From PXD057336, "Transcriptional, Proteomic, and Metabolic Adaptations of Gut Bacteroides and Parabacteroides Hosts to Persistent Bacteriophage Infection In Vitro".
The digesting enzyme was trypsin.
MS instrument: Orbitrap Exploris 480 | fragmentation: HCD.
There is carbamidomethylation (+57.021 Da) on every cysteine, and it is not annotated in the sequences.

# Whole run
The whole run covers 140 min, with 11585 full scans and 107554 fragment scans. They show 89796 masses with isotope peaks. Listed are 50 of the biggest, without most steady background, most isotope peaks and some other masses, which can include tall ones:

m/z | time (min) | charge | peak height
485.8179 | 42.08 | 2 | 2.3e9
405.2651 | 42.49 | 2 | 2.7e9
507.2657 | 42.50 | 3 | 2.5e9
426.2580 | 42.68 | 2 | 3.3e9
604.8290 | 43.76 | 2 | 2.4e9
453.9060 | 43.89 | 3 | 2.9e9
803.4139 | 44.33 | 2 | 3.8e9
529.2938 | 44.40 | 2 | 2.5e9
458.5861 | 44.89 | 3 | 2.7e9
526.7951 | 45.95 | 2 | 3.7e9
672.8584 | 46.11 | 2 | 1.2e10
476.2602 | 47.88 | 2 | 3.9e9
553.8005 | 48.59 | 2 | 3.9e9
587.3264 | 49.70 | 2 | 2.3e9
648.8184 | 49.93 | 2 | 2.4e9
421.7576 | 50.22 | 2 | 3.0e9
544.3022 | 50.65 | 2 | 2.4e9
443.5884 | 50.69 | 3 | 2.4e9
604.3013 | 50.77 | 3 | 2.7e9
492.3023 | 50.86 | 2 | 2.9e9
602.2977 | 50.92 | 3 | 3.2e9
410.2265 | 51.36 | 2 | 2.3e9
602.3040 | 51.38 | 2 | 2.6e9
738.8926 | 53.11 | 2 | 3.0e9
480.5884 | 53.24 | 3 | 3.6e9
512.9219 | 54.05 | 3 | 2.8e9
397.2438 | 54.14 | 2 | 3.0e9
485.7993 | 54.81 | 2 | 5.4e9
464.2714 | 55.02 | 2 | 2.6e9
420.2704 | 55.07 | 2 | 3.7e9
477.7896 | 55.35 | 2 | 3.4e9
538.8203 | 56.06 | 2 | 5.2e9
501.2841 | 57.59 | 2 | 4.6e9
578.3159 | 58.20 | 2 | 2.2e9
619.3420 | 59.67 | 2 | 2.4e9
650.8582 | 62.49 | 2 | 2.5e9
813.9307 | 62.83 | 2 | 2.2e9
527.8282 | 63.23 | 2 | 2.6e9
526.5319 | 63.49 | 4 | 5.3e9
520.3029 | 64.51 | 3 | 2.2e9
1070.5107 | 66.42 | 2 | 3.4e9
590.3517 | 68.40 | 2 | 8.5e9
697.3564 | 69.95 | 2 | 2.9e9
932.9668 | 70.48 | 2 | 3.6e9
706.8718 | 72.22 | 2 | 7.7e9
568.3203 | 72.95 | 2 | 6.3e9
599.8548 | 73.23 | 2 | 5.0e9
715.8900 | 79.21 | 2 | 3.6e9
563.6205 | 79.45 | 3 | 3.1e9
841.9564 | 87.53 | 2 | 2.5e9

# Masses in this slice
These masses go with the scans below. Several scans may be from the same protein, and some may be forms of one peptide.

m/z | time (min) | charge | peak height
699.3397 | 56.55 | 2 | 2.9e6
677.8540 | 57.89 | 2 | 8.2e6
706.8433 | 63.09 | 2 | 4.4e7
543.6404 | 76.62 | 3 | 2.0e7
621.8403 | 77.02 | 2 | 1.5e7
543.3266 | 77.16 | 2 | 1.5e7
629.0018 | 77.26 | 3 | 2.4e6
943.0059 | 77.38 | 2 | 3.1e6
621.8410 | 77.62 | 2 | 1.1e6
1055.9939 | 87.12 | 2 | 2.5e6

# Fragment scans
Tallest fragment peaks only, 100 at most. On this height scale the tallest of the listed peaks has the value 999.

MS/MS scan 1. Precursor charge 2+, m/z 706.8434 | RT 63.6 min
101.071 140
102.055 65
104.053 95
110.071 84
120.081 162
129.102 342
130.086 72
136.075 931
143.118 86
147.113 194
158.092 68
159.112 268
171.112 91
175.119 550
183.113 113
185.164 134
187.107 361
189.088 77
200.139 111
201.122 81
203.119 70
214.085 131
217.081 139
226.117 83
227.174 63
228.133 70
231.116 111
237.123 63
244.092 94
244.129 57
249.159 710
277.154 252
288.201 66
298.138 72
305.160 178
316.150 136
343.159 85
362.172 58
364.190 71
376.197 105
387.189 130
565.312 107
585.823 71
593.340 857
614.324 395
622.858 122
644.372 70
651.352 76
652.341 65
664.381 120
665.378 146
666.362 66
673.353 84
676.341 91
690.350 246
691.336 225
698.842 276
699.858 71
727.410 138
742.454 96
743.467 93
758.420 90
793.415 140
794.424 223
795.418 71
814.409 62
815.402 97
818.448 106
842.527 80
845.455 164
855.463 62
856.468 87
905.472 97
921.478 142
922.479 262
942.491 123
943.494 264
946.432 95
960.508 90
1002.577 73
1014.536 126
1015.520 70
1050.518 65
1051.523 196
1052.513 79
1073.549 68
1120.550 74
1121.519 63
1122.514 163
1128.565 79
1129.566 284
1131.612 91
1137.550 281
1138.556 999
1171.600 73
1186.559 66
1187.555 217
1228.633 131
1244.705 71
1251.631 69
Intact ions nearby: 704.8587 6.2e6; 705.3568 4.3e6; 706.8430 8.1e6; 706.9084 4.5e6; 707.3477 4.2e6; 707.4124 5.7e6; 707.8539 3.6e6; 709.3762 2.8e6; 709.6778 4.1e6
Peak identities:
  175.119 y(1)
  288.201 y(2)
  565.312 y(4)
  652.341 y(5)
  158.092 y(1)-17
  102.055 imm E
  104.053 imm M
  136.075 imm Y
Assignment: KGDELMSSNYIR (55%)

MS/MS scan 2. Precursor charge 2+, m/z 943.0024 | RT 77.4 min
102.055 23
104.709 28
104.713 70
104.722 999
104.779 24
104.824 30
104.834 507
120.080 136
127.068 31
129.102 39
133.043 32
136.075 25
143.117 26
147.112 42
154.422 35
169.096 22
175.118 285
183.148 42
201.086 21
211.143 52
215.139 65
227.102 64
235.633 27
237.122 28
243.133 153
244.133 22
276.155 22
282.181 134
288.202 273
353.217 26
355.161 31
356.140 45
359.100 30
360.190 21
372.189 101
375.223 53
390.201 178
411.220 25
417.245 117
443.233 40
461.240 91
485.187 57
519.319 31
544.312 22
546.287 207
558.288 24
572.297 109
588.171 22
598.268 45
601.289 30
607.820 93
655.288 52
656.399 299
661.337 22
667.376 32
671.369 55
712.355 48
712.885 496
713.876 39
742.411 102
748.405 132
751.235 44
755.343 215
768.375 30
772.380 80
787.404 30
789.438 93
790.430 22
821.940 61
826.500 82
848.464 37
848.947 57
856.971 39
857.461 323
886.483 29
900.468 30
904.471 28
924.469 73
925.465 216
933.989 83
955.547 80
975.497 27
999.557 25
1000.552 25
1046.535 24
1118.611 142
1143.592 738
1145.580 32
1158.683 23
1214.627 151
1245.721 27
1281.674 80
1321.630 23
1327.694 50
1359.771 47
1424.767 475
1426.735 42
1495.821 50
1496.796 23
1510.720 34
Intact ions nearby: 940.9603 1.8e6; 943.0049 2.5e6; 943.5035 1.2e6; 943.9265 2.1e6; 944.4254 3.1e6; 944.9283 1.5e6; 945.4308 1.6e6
Peak identities:
  175.118 y(1)
  661.337 y(6)
  789.438 y(7)
  904.471 y(8)
  975.497 y(9)
  1046.535 y(10)
  1143.592 y(11)
  572.297 y(11)^2
  1214.627 y(12)
  607.820 y(12)^2
  1327.694 y(13)
  1424.767 y(14)
  712.885 y(14)^2
  1495.821 y(15)
  748.405 y(15)^2
  821.940 y(16)^2
  243.133 b(2)
  390.201 b(3)
  461.240 b(4)
  558.288 b(5)
  671.369 b(6)
  742.411 b(7)
  1281.674 b(13)
  790.430 b(16)^2
  372.189 b(3)-18
  443.233 b(4)-18
  102.055 a(1)
  215.139 a(2)
  933.989 p-18^2
  169.096 internal AP
  183.148 internal PL-28
  211.143 internal PL
  282.181 internal APL
  353.217 internal APLA
  355.161 internal PAAD
  120.080 imm F
Assignment: ELFAPLAPAADKGNAIMR (99%)

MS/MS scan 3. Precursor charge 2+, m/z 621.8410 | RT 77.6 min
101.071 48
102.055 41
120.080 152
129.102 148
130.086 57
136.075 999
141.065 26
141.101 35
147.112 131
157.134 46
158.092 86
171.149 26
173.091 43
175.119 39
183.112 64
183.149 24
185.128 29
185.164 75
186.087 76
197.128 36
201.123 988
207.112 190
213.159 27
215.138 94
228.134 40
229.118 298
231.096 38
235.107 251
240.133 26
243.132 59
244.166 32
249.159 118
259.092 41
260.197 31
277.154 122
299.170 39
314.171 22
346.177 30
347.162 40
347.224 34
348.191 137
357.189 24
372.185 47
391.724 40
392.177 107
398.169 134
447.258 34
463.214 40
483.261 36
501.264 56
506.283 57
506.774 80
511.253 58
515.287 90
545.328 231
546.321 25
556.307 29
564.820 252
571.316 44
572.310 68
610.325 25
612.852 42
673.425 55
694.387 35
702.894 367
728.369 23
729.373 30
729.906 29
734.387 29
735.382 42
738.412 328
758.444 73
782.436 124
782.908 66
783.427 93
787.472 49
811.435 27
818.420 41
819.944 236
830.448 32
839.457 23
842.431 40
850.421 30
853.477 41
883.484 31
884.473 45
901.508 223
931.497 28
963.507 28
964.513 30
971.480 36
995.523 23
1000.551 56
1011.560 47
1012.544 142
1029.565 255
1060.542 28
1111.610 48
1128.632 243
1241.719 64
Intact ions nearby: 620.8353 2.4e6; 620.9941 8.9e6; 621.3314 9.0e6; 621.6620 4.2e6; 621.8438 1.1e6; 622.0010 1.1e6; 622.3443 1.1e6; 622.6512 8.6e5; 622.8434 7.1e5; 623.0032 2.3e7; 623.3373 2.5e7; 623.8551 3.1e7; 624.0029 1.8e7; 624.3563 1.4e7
Relative to scan 2, the neutral mass is about 642.32 Da lighter. The peaks in common include that scan's b(2). Shifted by that mass, divided by the ion's charge: scan 2's y(7) to 147.112 (y(1) here), y(11) to 501.264 (y(5) here), y(12) to 572.310 (y(6) here), y(14) to 782.436 (y(8) here), y(14)^2 to 391.724 (y(8)^2 here).
Peak identities:
  147.112 y(1)
  501.264 y(5)
  572.310 y(6)
  782.436 y(8)
  391.724 y(8)^2
  853.477 y(9)
  1000.551 y(10)
  243.132 b(2)
  839.457 b(8)
  129.102 y(1)-18
  130.086 y(1)-17
  483.261 y(5)-18
  372.185 b(3)-18
  102.055 a(1)
  215.138 a(2)
  120.080 imm F
Assignment: ELFAPLAPAADK (90%)

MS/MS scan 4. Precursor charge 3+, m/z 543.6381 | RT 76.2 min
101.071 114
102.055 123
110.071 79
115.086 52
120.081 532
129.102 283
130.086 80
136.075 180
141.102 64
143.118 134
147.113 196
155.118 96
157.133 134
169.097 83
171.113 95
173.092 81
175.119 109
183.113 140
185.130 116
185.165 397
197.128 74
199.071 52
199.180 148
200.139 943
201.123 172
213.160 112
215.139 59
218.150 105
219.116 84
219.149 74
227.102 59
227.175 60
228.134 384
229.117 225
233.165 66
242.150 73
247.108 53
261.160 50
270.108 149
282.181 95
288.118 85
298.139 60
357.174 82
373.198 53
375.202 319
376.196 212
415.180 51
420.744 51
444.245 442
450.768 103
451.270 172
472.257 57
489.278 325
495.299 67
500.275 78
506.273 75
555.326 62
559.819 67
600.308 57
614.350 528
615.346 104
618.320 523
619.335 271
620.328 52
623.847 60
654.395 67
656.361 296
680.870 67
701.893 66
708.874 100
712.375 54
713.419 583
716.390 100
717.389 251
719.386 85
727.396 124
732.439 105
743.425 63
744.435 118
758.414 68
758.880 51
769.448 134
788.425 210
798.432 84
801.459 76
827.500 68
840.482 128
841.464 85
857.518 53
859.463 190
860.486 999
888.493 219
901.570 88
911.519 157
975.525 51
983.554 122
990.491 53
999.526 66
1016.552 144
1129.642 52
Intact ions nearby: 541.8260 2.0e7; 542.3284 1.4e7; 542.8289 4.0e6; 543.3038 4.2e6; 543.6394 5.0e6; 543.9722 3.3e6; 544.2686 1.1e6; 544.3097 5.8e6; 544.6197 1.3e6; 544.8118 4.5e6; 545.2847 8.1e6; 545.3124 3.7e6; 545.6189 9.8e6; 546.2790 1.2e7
Peak identities:
  147.113 y(1)
  555.326 y(5)
  654.395 y(6)
  801.459 y(7)
  888.493 y(8)
  1016.552 y(9)
  1129.642 y(10)
  708.874 y(13)^2
  758.414 y(14)^2
  213.160 b(2)
  500.275 b(5)
  975.525 b(9)
  129.102 y(1)-18
  130.086 y(1)-17
  999.526 y(9)-17
  185.165 a(2)
  101.071 imm Q
  110.071 imm H
  120.081 imm F
Assignment: IVDTALQSFVTHGIK (99%)
Probable co-eluting peptide: IKDDAIIAAVELSNR/3 at m/z 543.31, with y(1) 175.119, y(3) 376.196, y(4) 489.278, y(5) 618.320, b(6) 656.361, y(6) 717.389, b(7) 769.448, y(7) 788.425, b(8) 840.482, y(8) 859.463, b(9) 911.519

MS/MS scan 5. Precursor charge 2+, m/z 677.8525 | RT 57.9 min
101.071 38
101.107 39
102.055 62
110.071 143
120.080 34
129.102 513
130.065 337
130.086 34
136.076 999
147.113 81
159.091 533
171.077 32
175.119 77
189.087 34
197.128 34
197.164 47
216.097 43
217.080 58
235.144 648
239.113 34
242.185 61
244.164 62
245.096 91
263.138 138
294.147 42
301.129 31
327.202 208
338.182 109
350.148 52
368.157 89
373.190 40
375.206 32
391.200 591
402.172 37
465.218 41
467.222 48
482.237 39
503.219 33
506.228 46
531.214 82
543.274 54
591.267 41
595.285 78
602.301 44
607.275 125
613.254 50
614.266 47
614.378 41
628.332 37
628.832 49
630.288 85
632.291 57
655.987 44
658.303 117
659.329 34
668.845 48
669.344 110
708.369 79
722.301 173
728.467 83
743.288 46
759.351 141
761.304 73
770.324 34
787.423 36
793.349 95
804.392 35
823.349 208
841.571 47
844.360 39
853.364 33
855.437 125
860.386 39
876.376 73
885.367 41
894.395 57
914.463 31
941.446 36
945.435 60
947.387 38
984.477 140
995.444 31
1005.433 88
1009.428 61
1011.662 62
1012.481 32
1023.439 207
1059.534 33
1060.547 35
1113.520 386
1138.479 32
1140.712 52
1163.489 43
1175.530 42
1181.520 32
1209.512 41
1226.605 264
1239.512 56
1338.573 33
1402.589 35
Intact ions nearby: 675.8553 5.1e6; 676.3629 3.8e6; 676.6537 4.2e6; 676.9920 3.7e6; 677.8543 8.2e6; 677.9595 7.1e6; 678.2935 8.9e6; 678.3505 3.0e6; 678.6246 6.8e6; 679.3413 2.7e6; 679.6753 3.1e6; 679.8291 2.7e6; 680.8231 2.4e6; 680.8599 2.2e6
Peak identities:
  175.119 y(1)
  338.182 y(2)
  467.222 y(3)
  595.285 y(4)
  708.369 y(5)
  855.437 y(6)
  984.477 y(7)
  1113.520 y(8)
  1226.605 y(9)
  242.185 b(2)
  101.107 a(1)
  668.845 p-18^2
  669.344 p-17^2
  101.071 imm Q
  102.055 imm E
  120.080 imm F
  136.076 imm Y
Assignment: KLEEFIQEYR (99%)
Probable co-eluting peptide: YVETHYTEWTDTDPM[Oxidation]K/3 at m/z 677.96, with y(1) 147.113, b(2) 263.138, y(2) 294.147, y(3) 391.200, y(4) 506.228, y(5) 607.275, b(5) 630.288, y(6) 722.301, b(6) 793.349, y(7) 823.349, b(7) 894.395, y(8) 1009.428, b(8) 1023.439, y(9) 1138.479, y(10) 1239.512, y(11) 1402.589

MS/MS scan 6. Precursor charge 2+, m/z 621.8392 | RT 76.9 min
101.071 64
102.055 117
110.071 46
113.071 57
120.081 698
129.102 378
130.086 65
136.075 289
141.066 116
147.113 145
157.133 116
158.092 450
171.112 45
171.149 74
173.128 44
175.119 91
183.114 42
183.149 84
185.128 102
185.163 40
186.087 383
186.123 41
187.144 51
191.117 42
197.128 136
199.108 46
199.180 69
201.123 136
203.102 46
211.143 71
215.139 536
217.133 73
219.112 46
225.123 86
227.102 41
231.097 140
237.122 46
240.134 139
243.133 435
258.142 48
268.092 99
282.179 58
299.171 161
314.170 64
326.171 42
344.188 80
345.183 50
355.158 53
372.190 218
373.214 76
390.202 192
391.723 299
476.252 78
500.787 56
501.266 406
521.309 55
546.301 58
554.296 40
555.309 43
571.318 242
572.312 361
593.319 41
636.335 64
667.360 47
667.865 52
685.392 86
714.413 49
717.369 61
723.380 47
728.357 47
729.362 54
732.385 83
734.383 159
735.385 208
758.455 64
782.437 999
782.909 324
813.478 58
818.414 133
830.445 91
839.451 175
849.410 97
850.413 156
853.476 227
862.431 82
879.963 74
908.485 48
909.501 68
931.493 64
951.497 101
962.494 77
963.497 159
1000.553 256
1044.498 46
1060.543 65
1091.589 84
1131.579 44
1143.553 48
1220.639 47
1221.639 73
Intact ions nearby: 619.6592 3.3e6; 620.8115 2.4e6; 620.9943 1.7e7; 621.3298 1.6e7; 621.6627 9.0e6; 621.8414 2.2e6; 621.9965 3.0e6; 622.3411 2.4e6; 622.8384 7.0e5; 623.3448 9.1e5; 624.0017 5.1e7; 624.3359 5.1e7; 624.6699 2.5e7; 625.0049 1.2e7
The same precursor as scan 3. Recurring here: that scan's b(2), y(1), y(5), y(6), y(8), y(8)^2, y(9) and y(10).
Peak identities:
  147.113 y(1)
  501.266 y(5)
  572.312 y(6)
  685.392 y(7)
  782.437 y(8)
  391.723 y(8)^2
  853.476 y(9)
  1000.553 y(10)
  243.133 b(2)
  390.202 b(3)
  129.102 y(1)-18
  130.086 y(1)-17
  554.296 y(6)-18
  225.123 b(2)-18
  372.190 b(3)-18
  102.055 a(1)
  215.139 a(2)
  157.133 internal LA-28
  183.149 internal PL-28
  185.128 internal LA
  191.117 internal FA-28
  211.143 internal PL
  219.112 internal FA
  240.134 internal APA
  282.179 internal APL
  355.158 internal PAAD
  521.309 internal PLAPAA
  120.081 imm F
Assignment: ELFAPLAPAADK (99%)
Probable co-eluting peptide: NAITELEKLDYPTPTR/3 at m/z 620.99, with y(1) 175.119, b(2) 186.087, b(3) 299.171, y(5) 571.318, y(6) 734.383, y(7) 849.410, y(8) 962.494

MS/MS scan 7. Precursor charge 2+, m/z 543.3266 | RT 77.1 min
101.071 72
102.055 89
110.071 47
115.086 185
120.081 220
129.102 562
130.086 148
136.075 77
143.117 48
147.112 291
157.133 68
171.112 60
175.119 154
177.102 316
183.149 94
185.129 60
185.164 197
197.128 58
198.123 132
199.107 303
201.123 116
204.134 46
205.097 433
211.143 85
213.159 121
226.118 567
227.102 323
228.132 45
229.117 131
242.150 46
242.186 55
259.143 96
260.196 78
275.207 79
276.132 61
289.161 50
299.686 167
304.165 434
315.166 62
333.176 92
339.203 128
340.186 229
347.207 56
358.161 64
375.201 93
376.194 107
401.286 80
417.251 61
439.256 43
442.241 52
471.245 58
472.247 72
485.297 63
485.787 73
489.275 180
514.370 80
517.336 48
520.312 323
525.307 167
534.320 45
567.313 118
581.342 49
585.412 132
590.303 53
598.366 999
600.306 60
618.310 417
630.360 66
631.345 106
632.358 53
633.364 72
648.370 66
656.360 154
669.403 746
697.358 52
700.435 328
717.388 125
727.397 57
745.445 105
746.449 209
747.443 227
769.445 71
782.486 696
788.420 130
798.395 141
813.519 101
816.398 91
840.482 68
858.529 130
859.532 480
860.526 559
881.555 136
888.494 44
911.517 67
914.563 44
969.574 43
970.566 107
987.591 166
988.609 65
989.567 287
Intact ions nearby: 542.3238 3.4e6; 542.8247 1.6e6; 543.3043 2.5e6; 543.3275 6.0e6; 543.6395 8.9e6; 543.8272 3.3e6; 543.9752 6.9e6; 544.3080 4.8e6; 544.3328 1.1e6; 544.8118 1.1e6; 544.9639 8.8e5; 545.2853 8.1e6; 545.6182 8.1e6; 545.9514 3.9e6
Peak identities:
  175.119 y(1)
  289.161 y(2)
  598.366 y(5)
  299.686 y(5)^2
  669.403 y(6)
  782.486 y(7)
  881.555 y(8)
  205.097 b(2)
  304.165 b(3)
  417.251 b(4)
  581.342 y(5)-17
  177.102 a(2)
  534.320 p-18^2
  120.081 imm F
Assignment: GFVIAPIVNR (99%)
Probable co-eluting peptide: IKDDAIIAAVELSNR/3 at m/z 543.31, with b(2) 242.186, y(3) 376.194, y(4) 489.275, b(6) 656.360, y(6) 717.388, b(7) 769.445, y(7) 788.420, b(8) 840.482, b(9) 911.517

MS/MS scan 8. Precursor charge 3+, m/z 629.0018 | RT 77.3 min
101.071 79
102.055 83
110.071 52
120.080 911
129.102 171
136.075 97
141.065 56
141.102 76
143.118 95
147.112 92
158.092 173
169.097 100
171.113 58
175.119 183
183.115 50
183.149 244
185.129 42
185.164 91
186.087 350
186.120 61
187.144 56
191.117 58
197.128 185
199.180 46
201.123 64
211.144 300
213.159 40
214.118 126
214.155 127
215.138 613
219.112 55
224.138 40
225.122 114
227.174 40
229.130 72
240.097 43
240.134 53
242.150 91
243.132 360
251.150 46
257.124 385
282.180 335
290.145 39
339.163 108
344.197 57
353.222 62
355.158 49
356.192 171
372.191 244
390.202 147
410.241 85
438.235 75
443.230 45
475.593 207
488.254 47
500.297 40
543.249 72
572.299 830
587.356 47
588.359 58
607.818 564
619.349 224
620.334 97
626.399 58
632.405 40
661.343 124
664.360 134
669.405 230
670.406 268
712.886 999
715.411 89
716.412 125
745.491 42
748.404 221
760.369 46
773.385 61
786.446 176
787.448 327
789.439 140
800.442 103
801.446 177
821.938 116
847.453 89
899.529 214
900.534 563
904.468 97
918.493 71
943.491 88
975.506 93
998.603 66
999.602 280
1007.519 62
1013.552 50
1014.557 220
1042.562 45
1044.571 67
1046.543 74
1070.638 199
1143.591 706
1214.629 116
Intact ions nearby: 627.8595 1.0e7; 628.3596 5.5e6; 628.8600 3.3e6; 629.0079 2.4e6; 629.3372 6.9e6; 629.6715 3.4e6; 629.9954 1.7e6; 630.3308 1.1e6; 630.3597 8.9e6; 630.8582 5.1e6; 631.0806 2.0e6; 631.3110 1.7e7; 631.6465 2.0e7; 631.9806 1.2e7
The same neutral mass as scan 2, at another charge and at about the same time. The peaks in common include scan 2's y(10), y(11), y(11)^2, y(12), y(12)^2, y(14)^2, y(15)^2 and y(16)^2.
Peak identities:
  175.119 y(1)
  661.343 y(6)
  789.439 y(7)
  904.468 y(8)
  975.506 y(9)
  488.254 y(9)^2
  1046.543 y(10)
  1143.591 y(11)
  572.299 y(11)^2
  1214.629 y(12)
  607.818 y(12)^2
  664.360 y(13)^2
  712.886 y(14)^2
  748.404 y(15)^2
  821.938 y(16)^2
  243.132 b(2)
  390.202 b(3)
  158.092 y(1)-17
  225.122 b(2)-18
  372.191 b(3)-18
  443.230 b(4)-18
  102.055 a(1)
  215.138 a(2)
  141.102 internal AP-28
  169.097 internal AP
  183.149 internal PL-28
  185.129 internal LA
  191.117 internal FA-28
  211.144 internal PL
  219.112 internal FA
  240.134 internal APA
  282.180 internal APL
  355.158 internal PAAD
  120.080 imm F
Assignment: ELFAPLAPAADKGNAIMR (99%)
Probable co-eluting peptide: NAAVLAQALIDR/2 at m/z 627.86, with b(2) 186.087, b(3) 257.124, y(2) 290.145, b(4) 356.192, y(6) 715.411, y(7) 786.446, y(8) 899.529, y(9) 998.603

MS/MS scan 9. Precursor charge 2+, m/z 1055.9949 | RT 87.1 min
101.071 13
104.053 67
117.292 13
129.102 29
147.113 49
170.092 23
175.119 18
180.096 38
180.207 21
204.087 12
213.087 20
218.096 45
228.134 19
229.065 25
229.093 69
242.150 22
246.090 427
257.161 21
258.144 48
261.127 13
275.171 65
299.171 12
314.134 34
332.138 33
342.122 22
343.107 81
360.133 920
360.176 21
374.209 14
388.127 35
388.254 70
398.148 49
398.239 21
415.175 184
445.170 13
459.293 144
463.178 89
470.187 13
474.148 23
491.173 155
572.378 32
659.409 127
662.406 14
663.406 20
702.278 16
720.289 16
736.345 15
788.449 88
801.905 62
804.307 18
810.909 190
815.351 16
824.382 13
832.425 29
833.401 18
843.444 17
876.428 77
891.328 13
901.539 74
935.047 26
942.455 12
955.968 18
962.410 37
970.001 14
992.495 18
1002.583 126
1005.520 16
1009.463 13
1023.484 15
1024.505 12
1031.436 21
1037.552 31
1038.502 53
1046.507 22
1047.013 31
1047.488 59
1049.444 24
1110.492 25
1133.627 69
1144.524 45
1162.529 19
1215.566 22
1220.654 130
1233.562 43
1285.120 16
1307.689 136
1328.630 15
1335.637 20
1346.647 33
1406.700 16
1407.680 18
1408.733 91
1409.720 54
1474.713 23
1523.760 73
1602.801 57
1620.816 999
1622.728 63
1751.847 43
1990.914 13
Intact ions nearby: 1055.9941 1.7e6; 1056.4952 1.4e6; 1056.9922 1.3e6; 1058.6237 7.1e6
Peak identities:
  147.113 y(1)
  275.171 y(2)
  388.254 y(3)
  459.293 y(4)
  572.378 y(5)
  659.409 y(6)
  788.449 y(7)
  901.539 y(8)
  1002.583 y(9)
  1133.627 y(10)
  1220.654 y(11)
  1307.689 y(12)
  1408.733 y(13)
  1523.760 y(14)
  1620.816 y(15)
  810.909 y(15)^2
  1751.847 y(16)
  876.428 y(16)^2
  246.090 b(2)
  360.133 b(3)
  491.173 b(4)
  804.307 b(7)
  891.328 b(8)
  129.102 y(1)-18
  257.161 y(2)-18
  258.144 y(2)-17
  1602.801 y(15)-18
  801.905 y(15)-18^2
  229.065 b(2)-17
  342.122 b(3)-18
  343.107 b(3)-17
  474.148 b(4)-17
  218.096 a(2)
  332.138 a(3)
  463.178 a(4)
  1047.488 p-17^2
  213.087 internal PD
  229.093 internal NN
  242.150 internal LQ
  314.134 internal PDT
  101.071 imm Q
  104.053 imm M
Assignment: MNNMPDTSSMTLESIALQK (99%)

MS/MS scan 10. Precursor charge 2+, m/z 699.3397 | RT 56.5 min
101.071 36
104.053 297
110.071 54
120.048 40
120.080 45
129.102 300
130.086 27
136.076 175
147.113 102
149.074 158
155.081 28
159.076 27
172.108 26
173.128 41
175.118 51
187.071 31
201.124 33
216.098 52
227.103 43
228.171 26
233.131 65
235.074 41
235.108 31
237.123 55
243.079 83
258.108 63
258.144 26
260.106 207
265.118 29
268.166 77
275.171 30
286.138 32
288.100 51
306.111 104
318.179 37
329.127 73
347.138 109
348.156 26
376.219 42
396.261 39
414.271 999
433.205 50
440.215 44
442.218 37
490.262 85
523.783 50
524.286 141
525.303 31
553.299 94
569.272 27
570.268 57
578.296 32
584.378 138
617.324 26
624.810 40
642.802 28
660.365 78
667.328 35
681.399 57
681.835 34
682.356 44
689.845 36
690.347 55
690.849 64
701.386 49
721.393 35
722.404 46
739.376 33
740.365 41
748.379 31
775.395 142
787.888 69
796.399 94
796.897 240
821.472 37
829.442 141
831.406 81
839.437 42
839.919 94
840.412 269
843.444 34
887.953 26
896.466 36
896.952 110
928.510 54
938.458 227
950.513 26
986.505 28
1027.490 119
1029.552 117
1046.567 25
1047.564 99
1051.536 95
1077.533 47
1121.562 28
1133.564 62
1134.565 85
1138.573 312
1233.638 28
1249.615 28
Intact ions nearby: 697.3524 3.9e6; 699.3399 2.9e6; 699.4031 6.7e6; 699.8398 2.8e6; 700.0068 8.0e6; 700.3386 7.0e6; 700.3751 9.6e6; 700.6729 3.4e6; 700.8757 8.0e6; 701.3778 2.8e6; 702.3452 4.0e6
Peak identities:
  147.113 y(1)
  275.171 y(2)
  376.219 y(3)
  490.262 y(4)
  660.365 y(6)
  775.395 y(7)
  938.458 y(8)
  1051.536 y(9)
  1138.573 y(10)
  260.106 b(2)
  347.138 b(3)
  129.102 y(1)-18
  130.086 y(1)-17
  258.144 y(2)-17
  1249.615 y(11)-17
  624.810 y(11)-18^2
  243.079 b(2)-17
  329.127 b(3)-18
  286.138 internal DAV
  101.071 imm Q
  104.053 imm M
  136.076 imm Y
Assignment: MQSLYDAVNTQK (99%)

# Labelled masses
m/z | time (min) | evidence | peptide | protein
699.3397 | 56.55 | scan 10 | MQSLYDAVNTQK | DUF3829 domain-containing protein (A0A3E4L1S2)
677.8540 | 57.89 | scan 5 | KLEEFIQEYR | HTH-type transcriptional repressor KstR2 (A0A6N2RBL1)
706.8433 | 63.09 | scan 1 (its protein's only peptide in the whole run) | KGDELMSSNYIR (uncertain) | Rpn family recombination-promoting nuclease/putative transposase (A0AAI9S4P8), if the peptide is right (rests on one peptide)
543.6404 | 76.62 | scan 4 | IVDTALQSFVTHGIK | HTH-type transcriptional repressor KstR2 (A0A6N2RBL1)
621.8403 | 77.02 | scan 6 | ELFAPLAPAADK | Uncharacterized protein (A0A412Y9N5)
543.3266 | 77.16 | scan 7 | GFVIAPIVNR | DUF3829 domain-containing protein (A0A3E4L1S2)
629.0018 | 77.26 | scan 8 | ELFAPLAPAADKGNAIMR | Uncharacterized protein (A0A412Y9N5)
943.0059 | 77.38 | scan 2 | ELFAPLAPAADKGNAIMR | Uncharacterized protein (A0A412Y9N5)
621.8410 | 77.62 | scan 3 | ELFAPLAPAADK | Uncharacterized protein (A0A412Y9N5)
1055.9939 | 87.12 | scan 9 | MNNMPDTSSMTLESIALQK | Uncharacterized protein (A0A412Y9N5)

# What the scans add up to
- Scans 2, 3, 6, 8 and 9: 3 peptides of Uncharacterized protein (DW712_01440, A0A412Y9N5, Bacteroides intestinalis). These scans cover residues 1-19 and 39-56 of its 86 residues.
- Scans 4 and 5: 2 peptides of HTH-type transcriptional repressor KstR2 (kstR2_1, A0A6N2RBL1, Bacteroides intestinalis). These scans cover residues 20-34 and 202-211 of its 219 residues.
- Scans 7 and 10: 2 peptides of DUF3829 domain-containing protein (DWX27_22635, A0A3E4L1S2, Bacteroides intestinalis). These scans cover residues 71-80 and 216-227 of its 293 residues.